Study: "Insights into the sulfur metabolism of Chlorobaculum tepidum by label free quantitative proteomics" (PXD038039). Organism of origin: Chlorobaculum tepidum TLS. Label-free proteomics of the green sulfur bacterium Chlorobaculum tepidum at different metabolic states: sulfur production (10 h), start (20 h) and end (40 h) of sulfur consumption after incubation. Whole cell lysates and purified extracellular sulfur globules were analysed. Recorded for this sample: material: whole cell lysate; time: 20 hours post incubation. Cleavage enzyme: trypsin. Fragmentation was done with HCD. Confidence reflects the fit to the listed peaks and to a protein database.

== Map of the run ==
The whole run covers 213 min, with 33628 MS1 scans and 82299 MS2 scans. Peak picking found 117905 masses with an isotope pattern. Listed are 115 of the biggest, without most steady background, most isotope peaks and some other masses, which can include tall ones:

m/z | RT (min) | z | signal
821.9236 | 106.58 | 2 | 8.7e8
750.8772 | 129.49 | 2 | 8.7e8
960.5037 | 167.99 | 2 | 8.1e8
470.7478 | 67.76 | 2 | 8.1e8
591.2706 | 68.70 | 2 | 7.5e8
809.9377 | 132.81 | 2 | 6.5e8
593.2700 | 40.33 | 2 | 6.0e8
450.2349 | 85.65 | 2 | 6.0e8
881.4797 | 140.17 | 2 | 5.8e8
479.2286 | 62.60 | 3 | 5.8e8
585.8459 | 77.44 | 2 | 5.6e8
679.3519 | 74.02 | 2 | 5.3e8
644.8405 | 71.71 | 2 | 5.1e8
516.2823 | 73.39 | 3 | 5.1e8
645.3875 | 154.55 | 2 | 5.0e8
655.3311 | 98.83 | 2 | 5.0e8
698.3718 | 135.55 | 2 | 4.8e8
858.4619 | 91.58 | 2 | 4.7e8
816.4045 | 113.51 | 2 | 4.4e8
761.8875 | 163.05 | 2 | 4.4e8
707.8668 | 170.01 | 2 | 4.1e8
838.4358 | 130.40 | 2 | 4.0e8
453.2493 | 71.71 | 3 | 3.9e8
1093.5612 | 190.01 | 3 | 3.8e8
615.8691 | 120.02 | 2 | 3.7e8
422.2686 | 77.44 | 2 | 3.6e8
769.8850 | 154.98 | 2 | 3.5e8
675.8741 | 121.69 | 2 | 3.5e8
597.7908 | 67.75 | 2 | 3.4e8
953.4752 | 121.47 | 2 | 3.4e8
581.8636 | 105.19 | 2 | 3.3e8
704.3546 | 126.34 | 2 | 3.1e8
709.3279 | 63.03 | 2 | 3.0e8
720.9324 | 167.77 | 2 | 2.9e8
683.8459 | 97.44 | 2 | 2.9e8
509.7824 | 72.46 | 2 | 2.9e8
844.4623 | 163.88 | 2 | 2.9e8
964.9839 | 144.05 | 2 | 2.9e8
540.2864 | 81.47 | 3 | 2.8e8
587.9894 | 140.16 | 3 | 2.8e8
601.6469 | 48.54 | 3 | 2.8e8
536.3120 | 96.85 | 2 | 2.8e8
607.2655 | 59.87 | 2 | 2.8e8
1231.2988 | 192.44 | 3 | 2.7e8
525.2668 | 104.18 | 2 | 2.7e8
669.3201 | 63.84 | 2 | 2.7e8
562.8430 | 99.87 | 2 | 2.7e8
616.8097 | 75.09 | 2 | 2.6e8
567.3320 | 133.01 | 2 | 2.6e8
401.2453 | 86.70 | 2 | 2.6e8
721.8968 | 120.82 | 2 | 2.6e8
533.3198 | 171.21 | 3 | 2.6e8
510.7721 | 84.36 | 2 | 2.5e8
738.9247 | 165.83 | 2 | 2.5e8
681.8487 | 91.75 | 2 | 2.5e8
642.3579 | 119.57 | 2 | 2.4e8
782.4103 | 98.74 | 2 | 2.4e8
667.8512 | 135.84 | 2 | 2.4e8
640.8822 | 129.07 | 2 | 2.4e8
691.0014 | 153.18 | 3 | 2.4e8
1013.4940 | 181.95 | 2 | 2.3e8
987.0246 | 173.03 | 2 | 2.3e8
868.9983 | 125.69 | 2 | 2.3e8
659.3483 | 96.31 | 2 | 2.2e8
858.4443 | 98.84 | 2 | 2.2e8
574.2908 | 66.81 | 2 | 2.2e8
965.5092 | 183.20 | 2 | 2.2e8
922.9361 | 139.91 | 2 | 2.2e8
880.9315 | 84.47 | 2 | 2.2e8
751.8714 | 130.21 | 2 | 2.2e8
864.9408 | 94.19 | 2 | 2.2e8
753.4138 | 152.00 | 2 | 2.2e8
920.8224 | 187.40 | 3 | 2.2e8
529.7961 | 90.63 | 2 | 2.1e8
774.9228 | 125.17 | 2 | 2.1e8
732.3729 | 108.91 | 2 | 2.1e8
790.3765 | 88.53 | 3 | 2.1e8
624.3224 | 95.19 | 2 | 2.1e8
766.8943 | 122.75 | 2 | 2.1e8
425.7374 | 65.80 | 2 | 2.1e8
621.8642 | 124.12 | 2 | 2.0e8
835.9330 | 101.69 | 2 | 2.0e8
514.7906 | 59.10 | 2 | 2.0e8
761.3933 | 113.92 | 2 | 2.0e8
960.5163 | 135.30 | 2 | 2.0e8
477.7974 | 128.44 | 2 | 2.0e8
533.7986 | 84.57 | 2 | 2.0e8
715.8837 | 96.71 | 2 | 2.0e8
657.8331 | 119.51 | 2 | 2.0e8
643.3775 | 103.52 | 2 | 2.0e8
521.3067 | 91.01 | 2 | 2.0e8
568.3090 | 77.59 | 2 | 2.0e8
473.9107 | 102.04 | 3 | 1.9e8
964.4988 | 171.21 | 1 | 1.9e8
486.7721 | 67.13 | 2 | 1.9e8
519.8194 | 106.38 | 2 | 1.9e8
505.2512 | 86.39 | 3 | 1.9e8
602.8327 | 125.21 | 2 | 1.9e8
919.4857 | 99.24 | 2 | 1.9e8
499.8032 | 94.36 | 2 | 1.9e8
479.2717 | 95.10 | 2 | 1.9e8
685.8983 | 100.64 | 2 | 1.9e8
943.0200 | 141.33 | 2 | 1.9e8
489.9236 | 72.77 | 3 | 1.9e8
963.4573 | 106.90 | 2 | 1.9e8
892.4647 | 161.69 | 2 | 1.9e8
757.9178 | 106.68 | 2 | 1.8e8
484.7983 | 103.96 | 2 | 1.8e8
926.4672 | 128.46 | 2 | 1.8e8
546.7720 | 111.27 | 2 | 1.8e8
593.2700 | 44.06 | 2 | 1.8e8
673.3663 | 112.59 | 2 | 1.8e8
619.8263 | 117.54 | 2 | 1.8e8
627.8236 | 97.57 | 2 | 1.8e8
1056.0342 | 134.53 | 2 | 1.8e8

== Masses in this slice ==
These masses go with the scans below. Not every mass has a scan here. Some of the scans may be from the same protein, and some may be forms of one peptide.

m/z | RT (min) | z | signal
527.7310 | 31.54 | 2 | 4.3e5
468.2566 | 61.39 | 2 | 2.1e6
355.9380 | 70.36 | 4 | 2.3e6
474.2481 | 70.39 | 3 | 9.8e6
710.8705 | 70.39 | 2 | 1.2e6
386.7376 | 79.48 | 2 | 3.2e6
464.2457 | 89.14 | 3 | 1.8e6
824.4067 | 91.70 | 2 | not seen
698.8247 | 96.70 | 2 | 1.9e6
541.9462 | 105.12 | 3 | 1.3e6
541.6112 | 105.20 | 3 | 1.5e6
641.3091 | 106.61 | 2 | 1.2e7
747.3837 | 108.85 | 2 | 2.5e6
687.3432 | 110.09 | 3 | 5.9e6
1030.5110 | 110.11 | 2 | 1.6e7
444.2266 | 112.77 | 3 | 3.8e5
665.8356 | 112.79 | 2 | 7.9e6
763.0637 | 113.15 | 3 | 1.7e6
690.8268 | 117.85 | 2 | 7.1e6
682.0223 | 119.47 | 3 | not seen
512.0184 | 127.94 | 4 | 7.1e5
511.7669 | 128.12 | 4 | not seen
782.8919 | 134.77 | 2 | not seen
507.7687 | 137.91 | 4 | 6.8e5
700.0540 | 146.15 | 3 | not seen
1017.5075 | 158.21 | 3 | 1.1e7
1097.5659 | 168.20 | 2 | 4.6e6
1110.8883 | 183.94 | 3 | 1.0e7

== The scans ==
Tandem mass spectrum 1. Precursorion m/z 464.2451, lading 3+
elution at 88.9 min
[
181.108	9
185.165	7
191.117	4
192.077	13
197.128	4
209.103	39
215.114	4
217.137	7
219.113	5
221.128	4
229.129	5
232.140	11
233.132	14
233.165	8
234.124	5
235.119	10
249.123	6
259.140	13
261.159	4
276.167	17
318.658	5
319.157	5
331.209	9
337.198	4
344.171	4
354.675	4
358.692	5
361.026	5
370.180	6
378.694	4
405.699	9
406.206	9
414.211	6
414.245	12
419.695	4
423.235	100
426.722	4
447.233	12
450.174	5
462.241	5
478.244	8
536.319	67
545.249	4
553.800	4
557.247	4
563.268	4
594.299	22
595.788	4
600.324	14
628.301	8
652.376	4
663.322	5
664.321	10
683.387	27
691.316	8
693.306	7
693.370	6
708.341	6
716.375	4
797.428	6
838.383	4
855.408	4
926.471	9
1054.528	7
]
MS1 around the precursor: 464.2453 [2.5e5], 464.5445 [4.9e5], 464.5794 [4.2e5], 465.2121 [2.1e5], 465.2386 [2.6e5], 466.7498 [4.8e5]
Peak labels:
- a2, 181.108
- b2, 209.103
- int FT-CO, 221.128
- b4^2+, 233.132
- int FL-CO, 233.165
- int FT, 249.123
- y2-NH3, 259.140
- int FL, 261.159
- y2, 276.167
- b3, 337.198
- b6^2+, 354.675
- y3-NH3, 406.206
- b7-NH3^2+, 419.695
- y3, 423.235
- y4, 536.319
- b5, 594.299
- y5, 683.387
- b6-NH3, 691.316
- b6, 708.341
- y6, 797.428
- b7-NH3, 838.383
- b7, 855.408
- y7, 926.471
- y8, 1054.528
Suggested sequence: AHKQENFLFTR [secure]

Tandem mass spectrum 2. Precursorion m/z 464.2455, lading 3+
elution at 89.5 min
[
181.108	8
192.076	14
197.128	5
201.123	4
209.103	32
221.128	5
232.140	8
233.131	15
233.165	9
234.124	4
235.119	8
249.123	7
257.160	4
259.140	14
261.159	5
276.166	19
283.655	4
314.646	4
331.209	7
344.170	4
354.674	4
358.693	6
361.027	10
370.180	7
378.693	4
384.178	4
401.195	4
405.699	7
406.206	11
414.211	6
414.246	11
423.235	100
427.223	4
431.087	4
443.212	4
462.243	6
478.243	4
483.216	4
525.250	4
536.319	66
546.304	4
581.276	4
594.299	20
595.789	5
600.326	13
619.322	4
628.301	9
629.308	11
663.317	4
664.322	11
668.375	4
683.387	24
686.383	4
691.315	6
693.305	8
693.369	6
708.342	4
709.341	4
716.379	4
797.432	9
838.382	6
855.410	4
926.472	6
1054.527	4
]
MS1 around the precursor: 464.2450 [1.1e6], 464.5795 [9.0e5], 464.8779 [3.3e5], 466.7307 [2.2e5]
Same precursor as scan 1. The peaks in common include that scan's b7, y2, y3, y4, y5, y6, y7 and y8.
Peak labels:
- a2, 181.108
- b2, 209.103
- int FT-CO, 221.128
- b4^2+, 233.131
- int FL-CO, 233.165
- int FT, 249.123
- int KQ, 257.160
- y2-NH3, 259.140
- int FL, 261.159
- y2, 276.166
- b6^2+, 354.674
- y3-NH3, 406.206
- y3, 423.235
- y4, 536.319
- b5, 594.299
- y5, 683.387
- b6-NH3, 691.315
- b6, 708.342
- y6, 797.432
- b7-NH3, 838.382
- b7, 855.410
- y7, 926.472
- y8, 1054.527
Suggested sequence: AHKQENFLFTR [secure]

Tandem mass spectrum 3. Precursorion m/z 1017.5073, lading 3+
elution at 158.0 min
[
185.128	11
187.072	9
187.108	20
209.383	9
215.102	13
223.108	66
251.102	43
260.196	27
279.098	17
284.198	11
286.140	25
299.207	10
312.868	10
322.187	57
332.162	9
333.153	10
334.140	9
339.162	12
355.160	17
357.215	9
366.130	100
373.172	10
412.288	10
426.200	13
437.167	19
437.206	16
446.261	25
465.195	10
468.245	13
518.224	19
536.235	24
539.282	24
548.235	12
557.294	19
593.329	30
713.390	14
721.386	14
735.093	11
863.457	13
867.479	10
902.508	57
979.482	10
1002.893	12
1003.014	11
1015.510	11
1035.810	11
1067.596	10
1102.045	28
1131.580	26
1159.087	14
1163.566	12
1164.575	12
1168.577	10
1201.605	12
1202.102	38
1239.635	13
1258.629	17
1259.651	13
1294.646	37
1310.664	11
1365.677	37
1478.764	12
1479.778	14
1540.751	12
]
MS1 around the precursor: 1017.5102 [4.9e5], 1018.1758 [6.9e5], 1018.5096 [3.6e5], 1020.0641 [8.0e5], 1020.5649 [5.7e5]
Peak labels:
- a2, 223.108
- b2, 251.102
- y2, 260.196
- int VAI, 284.198
- int DVA, 286.140
- int QFG, 333.153
- int FGE, 334.140
- b3, 366.130
- int SLGD, 373.172
- y4, 446.261
- b4, 465.195
- b5-H2O, 518.224
- b5, 536.235
- y5, 593.329
- y6, 721.386
- y8, 863.457
- y20^2+, 1015.510
- y11, 1163.566
- y11 M+1, 1164.575
- y24^2+, 1201.605
Suggested sequence: SYDVAISLGDALRPGSIGDANDAAQFGELK [probable]
Another precursor seems to contribute: AAITEALAYNDGPVLVDFR [z=2] - y2 322.187, b4 357.215, b6 557.294, y8 902.508, y10 1131.580, y11 1294.646, y12 1365.677, y13 1478.764

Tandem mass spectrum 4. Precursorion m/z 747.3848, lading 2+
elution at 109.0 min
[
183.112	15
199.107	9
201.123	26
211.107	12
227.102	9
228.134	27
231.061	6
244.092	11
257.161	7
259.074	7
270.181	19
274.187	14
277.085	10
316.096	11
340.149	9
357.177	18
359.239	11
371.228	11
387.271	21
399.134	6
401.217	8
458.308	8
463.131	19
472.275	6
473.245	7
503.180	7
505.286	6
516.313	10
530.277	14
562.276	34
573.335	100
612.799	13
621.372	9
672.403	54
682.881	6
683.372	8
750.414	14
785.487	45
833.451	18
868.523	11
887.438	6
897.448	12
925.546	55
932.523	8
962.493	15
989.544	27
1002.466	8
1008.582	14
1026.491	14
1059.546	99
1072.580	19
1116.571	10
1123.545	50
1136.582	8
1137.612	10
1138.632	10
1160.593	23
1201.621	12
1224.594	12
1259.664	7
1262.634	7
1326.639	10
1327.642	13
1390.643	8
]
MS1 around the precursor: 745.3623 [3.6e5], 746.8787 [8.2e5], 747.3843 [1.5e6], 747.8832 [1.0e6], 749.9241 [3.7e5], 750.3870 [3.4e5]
Peak labels:
- b3, 270.181
- y3, 359.239
- b4, 371.228
- y4, 458.308
- y9-CH4SO^2+, 530.277
- y9^2+, 562.276
- y10^2+, 612.799
- y5, 621.372
- y6, 750.414
- y7-CH4SO, 833.451
- y7, 897.448
- y8-CH4SO, 962.493
- y8, 1026.491
- y9-CH4SO, 1059.546
- y9, 1123.545
- y10-CH4SO, 1160.593
- y10, 1224.594
- y11-CH4SO, 1259.664
Suggested sequence: GIVTPEM[Oxidation]EYVAIR [secure]
Another precursor seems to contribute: LNEM[Oxidation]GM[Oxidation]LVGEIVR [z=2] - b2 228.134, y2 274.187, b3 357.177, y3 387.271, y4 516.313, y5 573.335, y6 672.403, y7 785.487, y8 932.523, y9 989.544, y10 1136.582

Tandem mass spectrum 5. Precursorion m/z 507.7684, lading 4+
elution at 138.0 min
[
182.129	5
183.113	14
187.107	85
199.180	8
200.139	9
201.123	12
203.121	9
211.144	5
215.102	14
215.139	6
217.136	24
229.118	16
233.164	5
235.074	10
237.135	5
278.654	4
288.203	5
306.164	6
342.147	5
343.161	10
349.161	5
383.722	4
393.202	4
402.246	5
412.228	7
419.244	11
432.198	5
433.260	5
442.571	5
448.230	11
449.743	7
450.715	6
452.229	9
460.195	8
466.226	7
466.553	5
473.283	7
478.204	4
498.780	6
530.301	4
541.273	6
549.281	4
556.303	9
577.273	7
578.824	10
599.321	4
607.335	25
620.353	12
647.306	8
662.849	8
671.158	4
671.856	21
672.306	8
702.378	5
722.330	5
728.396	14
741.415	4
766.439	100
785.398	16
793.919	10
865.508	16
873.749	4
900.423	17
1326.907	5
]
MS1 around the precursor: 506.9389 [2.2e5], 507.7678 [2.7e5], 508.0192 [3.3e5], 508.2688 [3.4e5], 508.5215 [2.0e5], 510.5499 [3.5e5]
Peak labels:
- a2, 187.107
- int PL, 211.144
- b2, 215.102
- int HV, 237.135
- y4^2+, 278.654
- y2, 288.203
- b3, 343.161
- int GPGH, 349.161
- y6^2+, 383.722
- y3, 419.244
- y7^2+, 433.260
- y9^2+, 530.301
- y4, 556.303
- y10^2+, 578.824
- y11^2+, 607.335
- y12-H2O^2+, 662.849
- y12^2+, 671.856
- y13^2+, 728.396
- y6, 766.439
- y14-NH3^2+, 785.398
- y14^2+, 793.919
- y7, 865.508
Suggested sequence: DVQVMIEGPGHVPLHMIR [secure]

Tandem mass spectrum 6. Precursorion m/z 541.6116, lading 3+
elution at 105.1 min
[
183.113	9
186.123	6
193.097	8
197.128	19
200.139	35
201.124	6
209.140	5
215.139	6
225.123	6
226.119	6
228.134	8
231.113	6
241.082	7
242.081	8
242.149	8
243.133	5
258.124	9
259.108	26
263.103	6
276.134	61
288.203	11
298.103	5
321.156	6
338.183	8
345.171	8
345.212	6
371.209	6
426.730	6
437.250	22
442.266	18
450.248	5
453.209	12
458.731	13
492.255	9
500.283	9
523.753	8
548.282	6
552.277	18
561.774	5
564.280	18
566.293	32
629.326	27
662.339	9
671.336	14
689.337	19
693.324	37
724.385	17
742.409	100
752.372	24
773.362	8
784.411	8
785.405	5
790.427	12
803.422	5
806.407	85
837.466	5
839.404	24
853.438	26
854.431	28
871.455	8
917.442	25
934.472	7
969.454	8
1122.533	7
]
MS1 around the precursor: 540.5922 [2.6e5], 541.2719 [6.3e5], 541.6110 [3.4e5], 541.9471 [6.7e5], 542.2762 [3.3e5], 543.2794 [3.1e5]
Peak labels:
- a3, 186.123
- y2-NH3, 321.156
- y2, 338.183
- y3, 437.250
- y4-H2O, 548.282
- y4, 566.293
- b7, 671.336
- y5, 752.372
- y6, 839.404
- b9-H2O, 853.438
- b9-NH3, 854.431
- b9, 871.455
- y7-H2O, 934.472
Suggested sequence: VGGKAEELSWEVYR [probable]
Another precursor seems to contribute: LQEEGFDIHVYDR [z=3] - b2 242.149, y3 453.209, y4 552.277, y5 689.337, y7 917.442

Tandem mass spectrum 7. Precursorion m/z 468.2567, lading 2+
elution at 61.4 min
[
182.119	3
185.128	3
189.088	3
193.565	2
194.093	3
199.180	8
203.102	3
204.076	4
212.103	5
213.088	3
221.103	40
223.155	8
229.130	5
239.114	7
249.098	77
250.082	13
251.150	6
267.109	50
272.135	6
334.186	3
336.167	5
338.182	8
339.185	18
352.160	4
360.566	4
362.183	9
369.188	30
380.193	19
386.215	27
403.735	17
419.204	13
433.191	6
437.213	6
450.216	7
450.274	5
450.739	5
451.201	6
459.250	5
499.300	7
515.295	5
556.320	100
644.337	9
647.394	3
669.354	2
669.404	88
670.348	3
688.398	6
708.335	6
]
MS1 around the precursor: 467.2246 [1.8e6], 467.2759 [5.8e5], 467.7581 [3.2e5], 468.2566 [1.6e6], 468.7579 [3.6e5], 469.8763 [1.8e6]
Peak labels:
- int PN, 212.103
- int HL-CO, 223.155
- a2, 239.114
- b2-H2O, 249.098
- int HL, 251.150
- b2, 267.109
- y2-NH3, 272.135
- b3-H2O, 362.183
- y3-NH3, 369.188
- b3, 380.193
- y3, 386.215
- y7^2+, 403.735
- b4-H2O, 419.204
- b4, 437.213
- precursor-H2O^2+, 459.250
- y4, 499.300
- y5, 556.320
- y6, 669.404
Suggested sequence: EHLGLPNR [secure]

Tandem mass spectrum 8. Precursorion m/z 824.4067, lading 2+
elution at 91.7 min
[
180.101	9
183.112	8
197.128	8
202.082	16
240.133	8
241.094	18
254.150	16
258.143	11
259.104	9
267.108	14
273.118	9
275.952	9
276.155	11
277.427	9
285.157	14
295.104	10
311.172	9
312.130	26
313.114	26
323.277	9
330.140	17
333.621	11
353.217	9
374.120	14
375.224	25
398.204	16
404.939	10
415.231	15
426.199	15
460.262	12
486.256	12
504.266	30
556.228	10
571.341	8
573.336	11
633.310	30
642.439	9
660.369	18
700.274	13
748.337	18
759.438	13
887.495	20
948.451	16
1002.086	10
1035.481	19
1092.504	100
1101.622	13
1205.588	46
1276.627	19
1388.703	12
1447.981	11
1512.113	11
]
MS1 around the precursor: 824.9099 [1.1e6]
Peak labels:
- int NS, 202.082
- int GNS-H2O, 241.094
- y2-H2O, 258.143
- int GNS, 259.104
- int NSA, 273.118
- y2, 276.155
- b3, 285.157
- int GNSA, 330.140
- int DEE, 374.120
- y3, 375.224
- b5-NH3, 426.199
- y4-H2O, 486.256
- y4, 504.266
- y5, 633.310
- y6, 748.337
- y8, 948.451
- y9, 1035.481
- y10, 1092.504
- y11, 1205.588
- y12, 1276.627
Suggested sequence: IGNSALGSSIDEEVEK [secure]

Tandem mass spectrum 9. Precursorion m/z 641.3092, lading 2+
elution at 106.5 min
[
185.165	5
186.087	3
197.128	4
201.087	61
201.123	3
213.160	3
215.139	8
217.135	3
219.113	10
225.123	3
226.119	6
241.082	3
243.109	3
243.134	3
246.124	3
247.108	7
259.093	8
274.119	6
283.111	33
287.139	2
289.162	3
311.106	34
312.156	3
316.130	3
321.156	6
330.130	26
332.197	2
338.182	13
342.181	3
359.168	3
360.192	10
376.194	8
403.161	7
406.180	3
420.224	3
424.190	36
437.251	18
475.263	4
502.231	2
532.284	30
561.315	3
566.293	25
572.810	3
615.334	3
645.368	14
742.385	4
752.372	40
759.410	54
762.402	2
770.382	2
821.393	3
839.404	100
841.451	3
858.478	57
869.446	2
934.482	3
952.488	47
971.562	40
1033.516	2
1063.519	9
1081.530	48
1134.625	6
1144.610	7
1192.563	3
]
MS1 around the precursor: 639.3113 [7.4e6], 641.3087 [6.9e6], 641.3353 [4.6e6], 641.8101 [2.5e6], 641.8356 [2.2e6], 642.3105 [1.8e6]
Compared with scan 6, the neutral mass is about 341.21 Da lighter. Recurring here: scan 6's y2, y3, y4, y5 and y6. Shifted by that mass: scan 6's b7 to 330.130 (b3 here).
Peak labels:
- b2, 201.087
- int LS, 201.123
- int EL-CO, 215.139
- int EL-H2O, 225.123
- int EE-H2O, 241.082
- int EL, 243.134
- int SW-CO, 246.124
- int EE, 259.093
- int SW, 274.119
- int WE, 316.130
- y2-NH3, 321.156
- b3, 330.130
- y2, 338.182
- int SWE, 403.161
- y3-NH3, 420.224
- y3, 437.251
- int SWEV, 502.231
- y4, 566.293
- y5, 752.372
- y6-H2O, 821.393
- y6, 839.404
- y7-H2O, 934.482
- y7, 952.488
- y8-H2O, 1063.519
- y8, 1081.530
- y9-H2O, 1192.563
Suggested sequence: AEELSWEVYR [secure]
Another precursor seems to contribute: M[Oxidation]YLVNLGVSGGR [z=2] - y3 289.162, b2 311.106, y4 376.194, b3 424.190, y5 475.263, y6 532.284, y7 645.368, y8 759.410, y9 858.478, y10 971.562, y11 1134.625

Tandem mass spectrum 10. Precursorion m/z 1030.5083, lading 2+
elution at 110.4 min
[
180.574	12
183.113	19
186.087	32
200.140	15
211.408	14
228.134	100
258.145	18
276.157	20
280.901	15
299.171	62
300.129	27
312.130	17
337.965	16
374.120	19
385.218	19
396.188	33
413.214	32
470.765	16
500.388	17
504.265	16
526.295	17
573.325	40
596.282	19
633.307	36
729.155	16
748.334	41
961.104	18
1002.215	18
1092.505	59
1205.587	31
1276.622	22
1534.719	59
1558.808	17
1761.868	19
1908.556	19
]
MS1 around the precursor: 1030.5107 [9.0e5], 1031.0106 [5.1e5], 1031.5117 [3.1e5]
Against scan 8, the neutral mass is about 412.20 Da heavier. The peaks in common include that scan's y2, y4, y5, y6, y10, y11 and y12.
Peak labels:
- int NA, 186.087
- a2, 200.140
- b2, 228.134
- y2-H2O, 258.145
- y2, 276.157
- b3, 299.171
- int NAN, 300.129
- int DEE, 374.120
- a4, 385.218
- b4-NH3, 396.188
- b4, 413.214
- y4, 504.265
- b5, 526.295
- y5, 633.307
- y6, 748.334
- y10, 1092.505
- y11, 1205.587
- y12, 1276.622
- y15, 1534.719
Suggested sequence: INANIGNSALGSSIDEEVEK [secure]

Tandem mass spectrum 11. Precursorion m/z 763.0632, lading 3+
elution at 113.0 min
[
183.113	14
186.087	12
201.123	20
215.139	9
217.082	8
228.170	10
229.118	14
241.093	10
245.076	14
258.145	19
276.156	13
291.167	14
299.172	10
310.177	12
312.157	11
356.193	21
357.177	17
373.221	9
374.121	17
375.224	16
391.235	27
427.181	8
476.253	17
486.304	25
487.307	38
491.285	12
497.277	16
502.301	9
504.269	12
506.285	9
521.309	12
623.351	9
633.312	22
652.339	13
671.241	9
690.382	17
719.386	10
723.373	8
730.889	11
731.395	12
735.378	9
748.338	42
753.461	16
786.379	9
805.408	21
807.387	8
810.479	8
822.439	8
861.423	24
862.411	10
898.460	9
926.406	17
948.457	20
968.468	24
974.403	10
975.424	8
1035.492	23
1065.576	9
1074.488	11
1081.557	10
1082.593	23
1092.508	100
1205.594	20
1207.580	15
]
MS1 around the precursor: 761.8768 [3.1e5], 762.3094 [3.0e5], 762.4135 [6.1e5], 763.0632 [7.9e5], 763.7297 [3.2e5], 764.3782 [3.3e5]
Against scan 10, this peptide measures about 227.17 Da heavier. Shared peaks include scan 10's y2, y4, y5, y6, y10 and y11. Moved by the same mass: that scan's b5 to 753.461 (b7 here).
Peak labels:
- int NA, 186.087
- int DE-CO, 217.082
- b2, 228.170
- int ID, 229.118
- int DE, 245.076
- y2-H2O, 258.145
- y2, 276.156
- int INA, 299.172
- int ANIG, 356.193
- int DEE, 374.121
- y3, 375.224
- b10-H2O^2+, 497.277
- y4, 504.269
- b10^2+, 506.285
- b6-NH3, 623.351
- y5, 633.312
- y6, 748.338
- b7, 753.461
- b8, 810.479
- y7, 861.423
- y8, 948.457
- y9, 1035.492
- b11-NH3, 1065.576
- y10-H2O, 1074.488
- b11, 1082.593
- y10, 1092.508
- y11, 1205.594
Suggested sequence: VKINANIGNSALGSSIDEEVEK [secure]
Another precursor seems to contribute: LSEAPSHGM[Oxidation]PALLYDAQSIGSK [z=3] - b2 201.123, y3 291.167, y5 491.285, y7 690.382, y8 805.408, b9 926.406, y9 968.468, y10 1081.557, b12 1207.580

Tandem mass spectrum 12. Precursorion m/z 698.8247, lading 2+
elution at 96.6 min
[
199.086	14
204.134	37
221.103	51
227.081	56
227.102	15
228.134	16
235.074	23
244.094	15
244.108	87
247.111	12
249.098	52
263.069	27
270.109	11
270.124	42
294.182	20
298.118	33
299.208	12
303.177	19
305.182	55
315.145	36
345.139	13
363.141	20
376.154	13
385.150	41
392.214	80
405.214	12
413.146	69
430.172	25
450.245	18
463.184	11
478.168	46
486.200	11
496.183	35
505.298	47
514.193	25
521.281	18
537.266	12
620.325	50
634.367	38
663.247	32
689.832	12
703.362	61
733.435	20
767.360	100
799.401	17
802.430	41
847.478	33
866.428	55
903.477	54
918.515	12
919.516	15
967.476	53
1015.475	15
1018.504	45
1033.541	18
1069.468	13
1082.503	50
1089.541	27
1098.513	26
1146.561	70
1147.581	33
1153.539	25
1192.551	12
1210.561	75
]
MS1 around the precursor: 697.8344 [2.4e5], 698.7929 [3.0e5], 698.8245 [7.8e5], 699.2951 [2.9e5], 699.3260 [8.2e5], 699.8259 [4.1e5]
Peak labels:
- y2, 204.134
- int GAD, 244.094
- b2, 244.108
- y3, 305.182
- b3, 315.145
- int GADT, 345.139
- int M[Oxidation]DL, 376.154
- y4, 392.214
- b4, 430.172
- int DTVM[Oxidation], 463.184
- y5, 505.298
- y6, 620.325
- y7-CH4SO, 703.362
- y7, 767.360
- y8-CH4SO, 802.430
- y8, 866.428
- y9-CH4SO, 903.477
- y9, 967.476
- y10-CH4SO, 1018.504
- y10, 1082.503
- y11-CH4SO, 1089.541
- y12-CH4SO, 1146.561
- y11, 1153.539
- y12-H2O, 1192.551
- y12, 1210.561
Suggested sequence: WGADTVM[Oxidation]DLSTGK [secure]

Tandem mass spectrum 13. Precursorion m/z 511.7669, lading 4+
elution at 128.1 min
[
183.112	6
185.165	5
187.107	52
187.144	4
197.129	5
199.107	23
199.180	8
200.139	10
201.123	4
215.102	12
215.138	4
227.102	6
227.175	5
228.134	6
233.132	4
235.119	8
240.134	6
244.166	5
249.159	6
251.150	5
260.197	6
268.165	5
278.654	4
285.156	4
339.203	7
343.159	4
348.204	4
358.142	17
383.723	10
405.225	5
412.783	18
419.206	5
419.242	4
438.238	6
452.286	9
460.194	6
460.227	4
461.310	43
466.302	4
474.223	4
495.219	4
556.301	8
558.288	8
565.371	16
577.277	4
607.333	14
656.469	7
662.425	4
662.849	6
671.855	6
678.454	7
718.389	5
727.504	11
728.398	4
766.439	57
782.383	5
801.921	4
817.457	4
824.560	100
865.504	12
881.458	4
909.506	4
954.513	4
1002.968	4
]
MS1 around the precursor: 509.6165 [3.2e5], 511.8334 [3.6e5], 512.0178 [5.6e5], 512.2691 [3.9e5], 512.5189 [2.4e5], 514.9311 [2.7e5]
Relative to scan 5, this peptide measures about 15.99 Da heavier. Recurring here: that scan's y4, y4^2+, y6, y6^2+, y7, y11^2+, y12^2+ and y13^2+. Moved by the same mass, divided by the ion's charge: that scan's y14^2+ to 801.921.
Peak labels:
- a2, 187.107
- b2, 215.102
- y4^2+, 278.654
- b3, 343.159
- int PLH, 348.204
- y6^2+, 383.723
- y11^3+, 405.225
- y3, 419.242
- y4, 556.301
- y11^2+, 607.333
- y12-H2O^2+, 662.849
- y12^2+, 671.855
- y13^2+, 728.398
- y6, 766.439
- y14^2+, 801.921
- y7, 865.504
Suggested sequence: DVQVM[Oxidation]IEGPGHVPLHMIR [secure]

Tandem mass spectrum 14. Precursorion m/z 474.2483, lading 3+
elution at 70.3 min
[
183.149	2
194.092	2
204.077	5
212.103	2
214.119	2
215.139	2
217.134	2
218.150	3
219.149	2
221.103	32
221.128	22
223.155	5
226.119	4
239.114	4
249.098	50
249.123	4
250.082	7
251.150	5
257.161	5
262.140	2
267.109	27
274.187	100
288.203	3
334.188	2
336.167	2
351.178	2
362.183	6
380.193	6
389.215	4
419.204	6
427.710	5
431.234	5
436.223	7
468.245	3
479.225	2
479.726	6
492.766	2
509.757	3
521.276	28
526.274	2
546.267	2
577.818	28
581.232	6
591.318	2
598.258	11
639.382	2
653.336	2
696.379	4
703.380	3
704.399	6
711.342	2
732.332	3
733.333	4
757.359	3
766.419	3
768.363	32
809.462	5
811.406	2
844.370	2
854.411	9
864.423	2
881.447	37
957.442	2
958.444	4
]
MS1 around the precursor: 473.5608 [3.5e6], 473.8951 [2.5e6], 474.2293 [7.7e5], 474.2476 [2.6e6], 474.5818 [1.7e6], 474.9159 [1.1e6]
Peak labels:
- int PN, 212.103
- int HL-CO, 223.155
- a2, 239.114
- b2-H2O, 249.098
- int HL, 251.150
- y2-NH3, 257.161
- b2, 267.109
- y2, 274.187
- b3-H2O, 362.183
- b3, 380.193
- y3, 389.215
- b4-H2O, 419.204
- y7-NH3^2+, 427.710
- y11^3+, 431.234
- y7^2+, 436.223
- precursor-H2O^3+, 468.245
- y8^2+, 492.766
- y9^2+, 521.276
- y10^2+, 577.818
- int PNRDD, 598.258
- y6-NH3, 757.359
- y7-NH3, 854.411
Suggested sequence: EHLGLPNRDDVR [secure]

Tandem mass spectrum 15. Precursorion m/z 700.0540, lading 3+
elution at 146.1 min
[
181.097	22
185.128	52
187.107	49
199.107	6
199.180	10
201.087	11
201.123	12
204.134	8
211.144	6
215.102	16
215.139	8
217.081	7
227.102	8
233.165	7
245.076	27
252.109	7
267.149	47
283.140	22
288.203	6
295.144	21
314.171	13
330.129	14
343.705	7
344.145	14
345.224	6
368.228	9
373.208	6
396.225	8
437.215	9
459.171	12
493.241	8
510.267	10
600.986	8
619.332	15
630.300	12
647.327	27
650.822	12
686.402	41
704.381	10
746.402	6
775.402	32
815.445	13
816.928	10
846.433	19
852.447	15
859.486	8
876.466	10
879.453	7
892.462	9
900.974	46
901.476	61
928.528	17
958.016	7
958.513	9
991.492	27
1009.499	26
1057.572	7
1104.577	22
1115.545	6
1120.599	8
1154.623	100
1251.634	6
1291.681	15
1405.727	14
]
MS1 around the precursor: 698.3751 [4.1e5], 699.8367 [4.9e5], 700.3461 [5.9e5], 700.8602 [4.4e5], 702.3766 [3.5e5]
Peak labels:
- b2, 185.128
- int PAN, 283.140
- y6^2+, 343.705
- y3, 345.224
- int IPAN, 396.225
- int PANIN, 510.267
- y16^3+, 600.986
- int PANINH, 647.327
- y6, 686.402
- b14-H2O^2+, 746.402
- y7, 815.445
- y14^2+, 816.928
- y15^2+, 852.447
- y16-NH3^2+, 892.462
- y16^2+, 900.974
- y16^2+ M+1, 901.476
- y8, 928.528
- y9, 1057.572
- y10, 1154.623
- y11, 1291.681
- y12, 1405.727
Suggested sequence: AIIPANINHPEIEPMIIGR [secure]
Another precursor seems to contribute: FFIDTASLDEIK [z=2] - b2 295.144, y6 704.381, y8 876.466, y9 991.492, y10 1104.577

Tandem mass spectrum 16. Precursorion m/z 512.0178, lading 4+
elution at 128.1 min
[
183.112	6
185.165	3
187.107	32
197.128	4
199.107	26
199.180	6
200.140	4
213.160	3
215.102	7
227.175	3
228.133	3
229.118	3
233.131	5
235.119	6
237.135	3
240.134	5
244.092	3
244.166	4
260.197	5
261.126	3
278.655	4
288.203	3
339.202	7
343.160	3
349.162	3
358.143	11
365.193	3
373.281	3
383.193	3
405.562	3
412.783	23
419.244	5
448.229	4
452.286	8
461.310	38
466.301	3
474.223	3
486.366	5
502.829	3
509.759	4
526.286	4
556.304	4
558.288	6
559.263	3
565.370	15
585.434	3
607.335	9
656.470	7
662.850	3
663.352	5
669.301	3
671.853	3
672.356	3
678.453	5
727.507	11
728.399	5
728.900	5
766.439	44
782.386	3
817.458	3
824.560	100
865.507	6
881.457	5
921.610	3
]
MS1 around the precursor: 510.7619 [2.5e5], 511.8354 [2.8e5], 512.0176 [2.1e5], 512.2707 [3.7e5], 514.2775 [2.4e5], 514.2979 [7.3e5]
Peak labels:
- a2, 187.107
- b2, 215.102
- y4^2+, 278.655
- y2, 288.203
- b3, 343.160
- int GPGH, 349.162
- y3, 419.244
- y4, 556.304
- y11^2+, 607.335
- y12-H2O^2+, 662.850
- y12-H2O^2+ M+1, 663.352
- y12^2+, 671.853
- y12^2+ M+1, 672.356
- y13^2+, 728.399
- y13^2+ M+1, 728.900
- y6, 766.439
- y7, 865.507
Suggested sequence: DVQVM[Oxidation]IEGPGHVPLHMIR at M+1 [secure]

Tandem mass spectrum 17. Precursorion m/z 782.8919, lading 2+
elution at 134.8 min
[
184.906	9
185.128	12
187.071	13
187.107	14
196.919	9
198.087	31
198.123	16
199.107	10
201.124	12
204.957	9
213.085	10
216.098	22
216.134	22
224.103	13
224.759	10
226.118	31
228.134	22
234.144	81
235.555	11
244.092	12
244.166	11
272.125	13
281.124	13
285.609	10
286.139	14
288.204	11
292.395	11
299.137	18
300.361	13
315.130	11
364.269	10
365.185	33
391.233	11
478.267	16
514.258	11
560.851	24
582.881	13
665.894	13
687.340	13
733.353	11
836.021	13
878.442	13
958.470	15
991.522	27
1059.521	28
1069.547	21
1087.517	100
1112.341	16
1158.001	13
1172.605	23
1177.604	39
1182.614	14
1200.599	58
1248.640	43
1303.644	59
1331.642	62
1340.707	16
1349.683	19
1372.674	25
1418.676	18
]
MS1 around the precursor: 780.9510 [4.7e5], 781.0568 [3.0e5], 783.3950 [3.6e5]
Peak labels:
- b3-H2O, 198.087
- b3, 216.098
- y2-H2O, 216.134
- y2, 234.144
- b4-H2O, 299.137
- y3, 365.185
- y4, 478.267
- int LRDE, 514.258
- b7, 687.340
- y7, 878.442
- b9, 958.470
- y8, 991.522
- a10, 1059.521
- b10, 1087.517
- a11, 1172.605
- y9, 1177.604
- b11, 1200.599
- y10, 1248.640
- a12, 1303.644
- b12, 1331.642
- y11, 1349.683
- b13, 1418.676
Suggested sequence: GSATAWLRDELMSK [secure]

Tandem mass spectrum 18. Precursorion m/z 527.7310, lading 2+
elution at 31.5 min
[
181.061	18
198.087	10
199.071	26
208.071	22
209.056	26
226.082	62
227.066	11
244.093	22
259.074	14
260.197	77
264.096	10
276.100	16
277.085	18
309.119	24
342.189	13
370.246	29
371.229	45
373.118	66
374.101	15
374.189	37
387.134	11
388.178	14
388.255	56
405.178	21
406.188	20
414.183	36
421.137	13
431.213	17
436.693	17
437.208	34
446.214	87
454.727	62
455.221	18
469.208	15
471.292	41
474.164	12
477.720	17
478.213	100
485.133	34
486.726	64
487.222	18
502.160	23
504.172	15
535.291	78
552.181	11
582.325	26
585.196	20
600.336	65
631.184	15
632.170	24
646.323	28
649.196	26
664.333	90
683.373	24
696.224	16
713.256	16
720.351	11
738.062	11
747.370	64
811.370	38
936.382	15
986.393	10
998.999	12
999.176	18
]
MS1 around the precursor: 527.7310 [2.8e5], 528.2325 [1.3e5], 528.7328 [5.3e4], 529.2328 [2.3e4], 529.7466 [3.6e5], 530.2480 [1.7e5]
Peak labels:
- b2-H2O, 226.082
- b2-NH3, 227.066
- b2, 244.093
- y2, 260.197
- y3-H2O, 370.246
- y3-NH3, 371.229
- b3-H2O, 373.118
- b3-NH3, 374.101
- y6-CH4SO^2+, 374.189
- y3, 388.255
- y6^2+, 406.188
- y4-CH4SO, 471.292
- b4-H2O, 502.160
- y4, 535.291
- int M[Oxidation]EM[Oxidation]Q, 552.181
- y5-CH4SO, 600.336
- y5-H2O, 646.323
- b5-H2O, 649.196
- y5, 664.333
- y6-CH4SO, 747.370
- y6, 811.370
Suggested sequence: ENM[Oxidation]EM[Oxidation]QLK [secure]

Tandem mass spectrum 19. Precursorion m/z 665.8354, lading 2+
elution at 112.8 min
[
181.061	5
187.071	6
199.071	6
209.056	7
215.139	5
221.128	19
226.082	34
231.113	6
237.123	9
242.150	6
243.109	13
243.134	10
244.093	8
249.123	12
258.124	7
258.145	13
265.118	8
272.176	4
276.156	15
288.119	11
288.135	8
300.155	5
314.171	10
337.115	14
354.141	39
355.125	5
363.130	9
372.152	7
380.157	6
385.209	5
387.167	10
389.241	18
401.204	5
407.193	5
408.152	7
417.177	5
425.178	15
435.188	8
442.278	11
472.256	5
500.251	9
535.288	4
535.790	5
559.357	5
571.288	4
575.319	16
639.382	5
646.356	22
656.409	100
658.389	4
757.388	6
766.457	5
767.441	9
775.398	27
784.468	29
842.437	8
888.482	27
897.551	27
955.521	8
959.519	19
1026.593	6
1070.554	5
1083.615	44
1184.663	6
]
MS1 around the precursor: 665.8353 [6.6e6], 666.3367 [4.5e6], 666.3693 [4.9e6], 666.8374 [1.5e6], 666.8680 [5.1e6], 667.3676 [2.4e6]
Peak labels:
- b2-H2O, 226.082
- b2, 244.093
- y2-H2O, 258.145
- y2, 276.156
- int ALE, 314.171
- b3-H2O, 354.141
- b3-NH3, 355.125
- b3, 372.152
- int ALEA, 385.209
- int EAW, 387.167
- y3, 389.241
- b4-H2O, 425.178
- int LEAW, 500.251
- y9-H2O^2+, 535.288
- y9-H2O^2+ M+1, 535.790
- y4, 575.319
- y5, 646.356
- y6-H2O, 757.388
- y6, 775.398
- y7, 888.482
- y8, 959.519
- y9-NH3, 1070.554
Suggested sequence: ENQALEAWIEK [secure]
Another precursor seems to contribute: FTGELQPGITLR [z=2] - b2 249.123, b4 435.188, y5 559.357, y6 656.409, y7 784.468, y8 897.551, y9 1026.593, y10 1083.615, y11 1184.663

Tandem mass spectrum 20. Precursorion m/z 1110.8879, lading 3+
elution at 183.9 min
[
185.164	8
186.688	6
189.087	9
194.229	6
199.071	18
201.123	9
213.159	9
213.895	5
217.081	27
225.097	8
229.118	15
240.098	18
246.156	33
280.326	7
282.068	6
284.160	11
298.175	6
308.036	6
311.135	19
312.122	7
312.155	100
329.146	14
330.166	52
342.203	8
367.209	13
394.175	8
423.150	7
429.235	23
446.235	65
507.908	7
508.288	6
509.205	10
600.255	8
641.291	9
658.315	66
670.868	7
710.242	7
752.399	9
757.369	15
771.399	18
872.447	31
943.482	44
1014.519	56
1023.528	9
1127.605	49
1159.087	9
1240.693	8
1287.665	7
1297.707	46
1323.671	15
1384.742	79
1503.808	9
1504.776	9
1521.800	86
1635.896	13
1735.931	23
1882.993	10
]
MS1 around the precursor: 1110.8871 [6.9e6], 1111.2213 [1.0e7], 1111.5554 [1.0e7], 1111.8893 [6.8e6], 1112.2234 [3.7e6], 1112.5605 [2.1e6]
Peak labels:
- int LV-CO, 185.164
- a2, 189.087
- b2-H2O, 199.071
- int VE-CO, 201.123
- int LV, 213.159
- b2, 217.081
- int HS, 225.097
- int VE, 229.118
- y2, 246.156
- int EQA-H2O, 311.135
- b3-H2O, 312.155
- int EQA, 329.146
- b3, 330.166
- int LVE, 342.203
- b4, 429.235
- y4, 446.235
- y6-NH3, 641.291
- y6, 658.315
- y15-H2O^2+, 752.399
- b7, 757.369
- y7, 771.399
- y8, 872.447
- y9, 943.482
- y10, 1014.519
- y19^2+, 1023.528
- y11, 1127.605
- y12, 1240.693
- y13, 1297.707
- y14, 1384.742
- y15-NH3, 1504.776
- y15, 1521.800
- y17, 1735.931
- y18, 1882.993
Suggested sequence: DTLVEQAEQGVDYFTIHSGILAATLPDAEAR [secure]

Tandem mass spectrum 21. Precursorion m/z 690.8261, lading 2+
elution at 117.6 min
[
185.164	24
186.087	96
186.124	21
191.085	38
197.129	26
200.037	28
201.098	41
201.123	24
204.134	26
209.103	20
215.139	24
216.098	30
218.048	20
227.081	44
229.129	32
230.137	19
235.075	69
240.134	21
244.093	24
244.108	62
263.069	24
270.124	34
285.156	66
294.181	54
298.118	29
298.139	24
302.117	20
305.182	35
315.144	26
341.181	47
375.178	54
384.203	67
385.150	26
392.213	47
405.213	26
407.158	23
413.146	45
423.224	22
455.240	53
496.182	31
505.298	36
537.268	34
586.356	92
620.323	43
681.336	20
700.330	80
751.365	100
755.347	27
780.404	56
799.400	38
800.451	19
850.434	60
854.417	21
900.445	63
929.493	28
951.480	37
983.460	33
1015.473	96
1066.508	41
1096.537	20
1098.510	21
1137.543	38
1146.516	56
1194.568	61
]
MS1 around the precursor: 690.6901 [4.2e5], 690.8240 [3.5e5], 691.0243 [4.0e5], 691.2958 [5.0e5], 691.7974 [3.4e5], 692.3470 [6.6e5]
Relative to scan 12, this peptide measures about 16.00 Da lighter. Shared peaks include that scan's b2, b3, y2, y3, y4, y5 and y6. Moved by the same mass: that scan's y7 to 751.365, y8 to 850.434, y9 to 951.480, y10 to 1066.508, y11 to 1137.543.
Peak labels:
- y2-H2O, 186.124
- y2, 204.134
- int GAD, 244.093
- b2, 244.108
- y3, 305.182
- b3, 315.144
- y4, 392.213
- y5, 505.298
- y6, 620.323
- y7, 751.365
- y8, 850.434
- y9, 951.480
- y10, 1066.508
- y11, 1137.543
- y12, 1194.568
Suggested sequence: WGADTVMDLSTGK [secure]
Another precursor seems to contribute: SM[Oxidation]MDTVYNEFK [z=2] - b2 235.075, y2 294.181, y3 423.224, y4 537.268, y5 700.330, y6 799.400, y7 900.445, y8 1015.473, y9 1146.516

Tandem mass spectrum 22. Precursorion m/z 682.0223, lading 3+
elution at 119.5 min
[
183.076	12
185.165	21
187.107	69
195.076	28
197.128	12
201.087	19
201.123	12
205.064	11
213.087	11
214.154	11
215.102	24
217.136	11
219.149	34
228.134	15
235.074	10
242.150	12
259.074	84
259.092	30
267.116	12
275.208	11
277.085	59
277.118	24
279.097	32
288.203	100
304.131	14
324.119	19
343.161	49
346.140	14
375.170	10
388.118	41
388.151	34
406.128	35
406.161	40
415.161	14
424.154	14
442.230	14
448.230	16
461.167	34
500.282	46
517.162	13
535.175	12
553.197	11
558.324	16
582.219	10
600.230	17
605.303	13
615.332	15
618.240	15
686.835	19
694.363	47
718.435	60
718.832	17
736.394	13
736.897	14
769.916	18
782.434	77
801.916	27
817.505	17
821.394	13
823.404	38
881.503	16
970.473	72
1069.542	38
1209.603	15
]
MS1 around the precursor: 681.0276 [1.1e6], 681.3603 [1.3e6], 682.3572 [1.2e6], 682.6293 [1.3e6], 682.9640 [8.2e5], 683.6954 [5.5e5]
The same neutral mass as scan 13, at another charge, but 9 min earlier. A modification may sit on another residue here, which would move the fragments between the two sites. Recurring here: that scan's b2, b3 and y14^2+.
Peak labels:
- a2, 187.107
- b2, 215.102
- y2, 288.203
- b3, 343.161
- b4, 442.230
- y11^2+, 615.332
- y6-CH4SO, 718.435
- y13^2+, 736.394
- y13^2+ M+1, 736.897
- y14-CH4SO^2+, 769.916
- y6, 782.434
- y14^2+, 801.916
- y7-CH4SO, 817.505
- y7, 881.503
Suggested sequence: DVQVMIEGPGHVPLHM[Oxidation]IR [probable]
Another precursor seems to contribute: EAYDMYGM[Oxidation]VFEGHPDLR [z=3] - b2 201.087, y4 500.282, y6 694.363, y7 823.404, y8 970.473, y9 1069.542

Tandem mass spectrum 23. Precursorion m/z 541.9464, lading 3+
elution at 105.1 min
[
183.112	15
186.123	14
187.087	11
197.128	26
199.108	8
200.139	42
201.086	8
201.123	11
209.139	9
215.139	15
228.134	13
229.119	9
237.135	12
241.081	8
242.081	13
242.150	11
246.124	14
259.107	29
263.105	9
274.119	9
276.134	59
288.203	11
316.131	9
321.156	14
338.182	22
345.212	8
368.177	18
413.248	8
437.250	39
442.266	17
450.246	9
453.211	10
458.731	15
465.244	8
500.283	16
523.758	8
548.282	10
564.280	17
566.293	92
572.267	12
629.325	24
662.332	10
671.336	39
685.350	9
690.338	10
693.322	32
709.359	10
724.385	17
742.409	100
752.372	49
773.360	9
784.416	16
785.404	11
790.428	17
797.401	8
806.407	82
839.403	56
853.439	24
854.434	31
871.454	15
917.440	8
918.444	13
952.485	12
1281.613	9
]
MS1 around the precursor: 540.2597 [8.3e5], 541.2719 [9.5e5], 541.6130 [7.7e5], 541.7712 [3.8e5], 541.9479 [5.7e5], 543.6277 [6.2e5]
Peak labels:
- a3, 186.123
- y2-NH3, 321.156
- y2, 338.182
- y5-NH3^2+, 368.177
- b5, 413.248
- y3, 437.250
- y4-H2O, 548.282
- y4, 566.293
- b7, 671.336
- y5, 752.372
- b8, 784.416
- y6, 839.403
- b9-H2O, 853.439
- b9, 871.454
- y7, 952.485
- y10, 1281.613
Suggested sequence: VGGKAEELSWEVYR at M+1 [secure]

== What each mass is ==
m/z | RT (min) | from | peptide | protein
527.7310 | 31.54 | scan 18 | ENM[Oxidation]EM[Oxidation]QLK | thiC
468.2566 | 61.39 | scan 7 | EHLGLPNR | thiC
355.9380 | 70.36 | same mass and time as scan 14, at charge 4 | EHLGLPNRDDVR | thiC
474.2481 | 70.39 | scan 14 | EHLGLPNRDDVR | thiC
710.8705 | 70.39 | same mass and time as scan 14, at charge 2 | EHLGLPNRDDVR | thiC
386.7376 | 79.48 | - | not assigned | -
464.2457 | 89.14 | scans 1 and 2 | AHKQENFLFTR | thiC
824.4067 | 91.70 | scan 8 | IGNSALGSSIDEEVEK | thiC
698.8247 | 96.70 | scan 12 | WGADTVM[Oxidation]DLSTGK | thiC
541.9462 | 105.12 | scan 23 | VGGKAEELSWEVYR at M+1 | thiC
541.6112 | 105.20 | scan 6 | VGGKAEELSWEVYR | thiC
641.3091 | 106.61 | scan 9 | AEELSWEVYR | thiC
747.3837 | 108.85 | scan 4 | GIVTPEM[Oxidation]EYVAIR | thiC
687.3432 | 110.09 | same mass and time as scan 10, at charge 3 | INANIGNSALGSSIDEEVEK | thiC
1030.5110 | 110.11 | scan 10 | INANIGNSALGSSIDEEVEK | thiC
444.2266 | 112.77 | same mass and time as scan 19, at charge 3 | ENQALEAWIEK | thiC
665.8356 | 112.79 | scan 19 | ENQALEAWIEK | thiC
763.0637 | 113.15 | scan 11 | VKINANIGNSALGSSIDEEVEK | thiC
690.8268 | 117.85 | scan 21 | WGADTVMDLSTGK | thiC
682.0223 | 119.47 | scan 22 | DVQVMIEGPGHVPLHM[Oxidation]IR | thiC
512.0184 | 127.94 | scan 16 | DVQVM[Oxidation]IEGPGHVPLHMIR at M+1 | thiC
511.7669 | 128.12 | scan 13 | DVQVM[Oxidation]IEGPGHVPLHMIR | thiC
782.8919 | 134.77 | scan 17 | GSATAWLRDELMSK | thiC
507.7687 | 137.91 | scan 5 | DVQVMIEGPGHVPLHMIR | thiC
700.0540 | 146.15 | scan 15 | AIIPANINHPEIEPMIIGR | thiC
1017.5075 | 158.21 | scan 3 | SYDVAISLGDALRPGSIGDANDAAQFGELK | thiC
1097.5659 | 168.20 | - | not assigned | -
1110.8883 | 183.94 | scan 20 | DTLVEQAEQGVDYFTIHSGILAATLPDAEAR | thiC

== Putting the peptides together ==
- Scans 1, 2, 3, 4, 5, 6, 7, 8, 9, 10, 11, 12, 13, 14, 15, 16, 17, 18, 19, 20, 21, 22 and 23: 17 peptides of Phosphomethylpyrimidine synthase (thiC, Q8KCH9). These scans cover residues 121-144, 164-182, 186-207, 214-226, 255-299, 317-327, 337-366, 379-404, 452-463 and 481-494 of its 556 residues.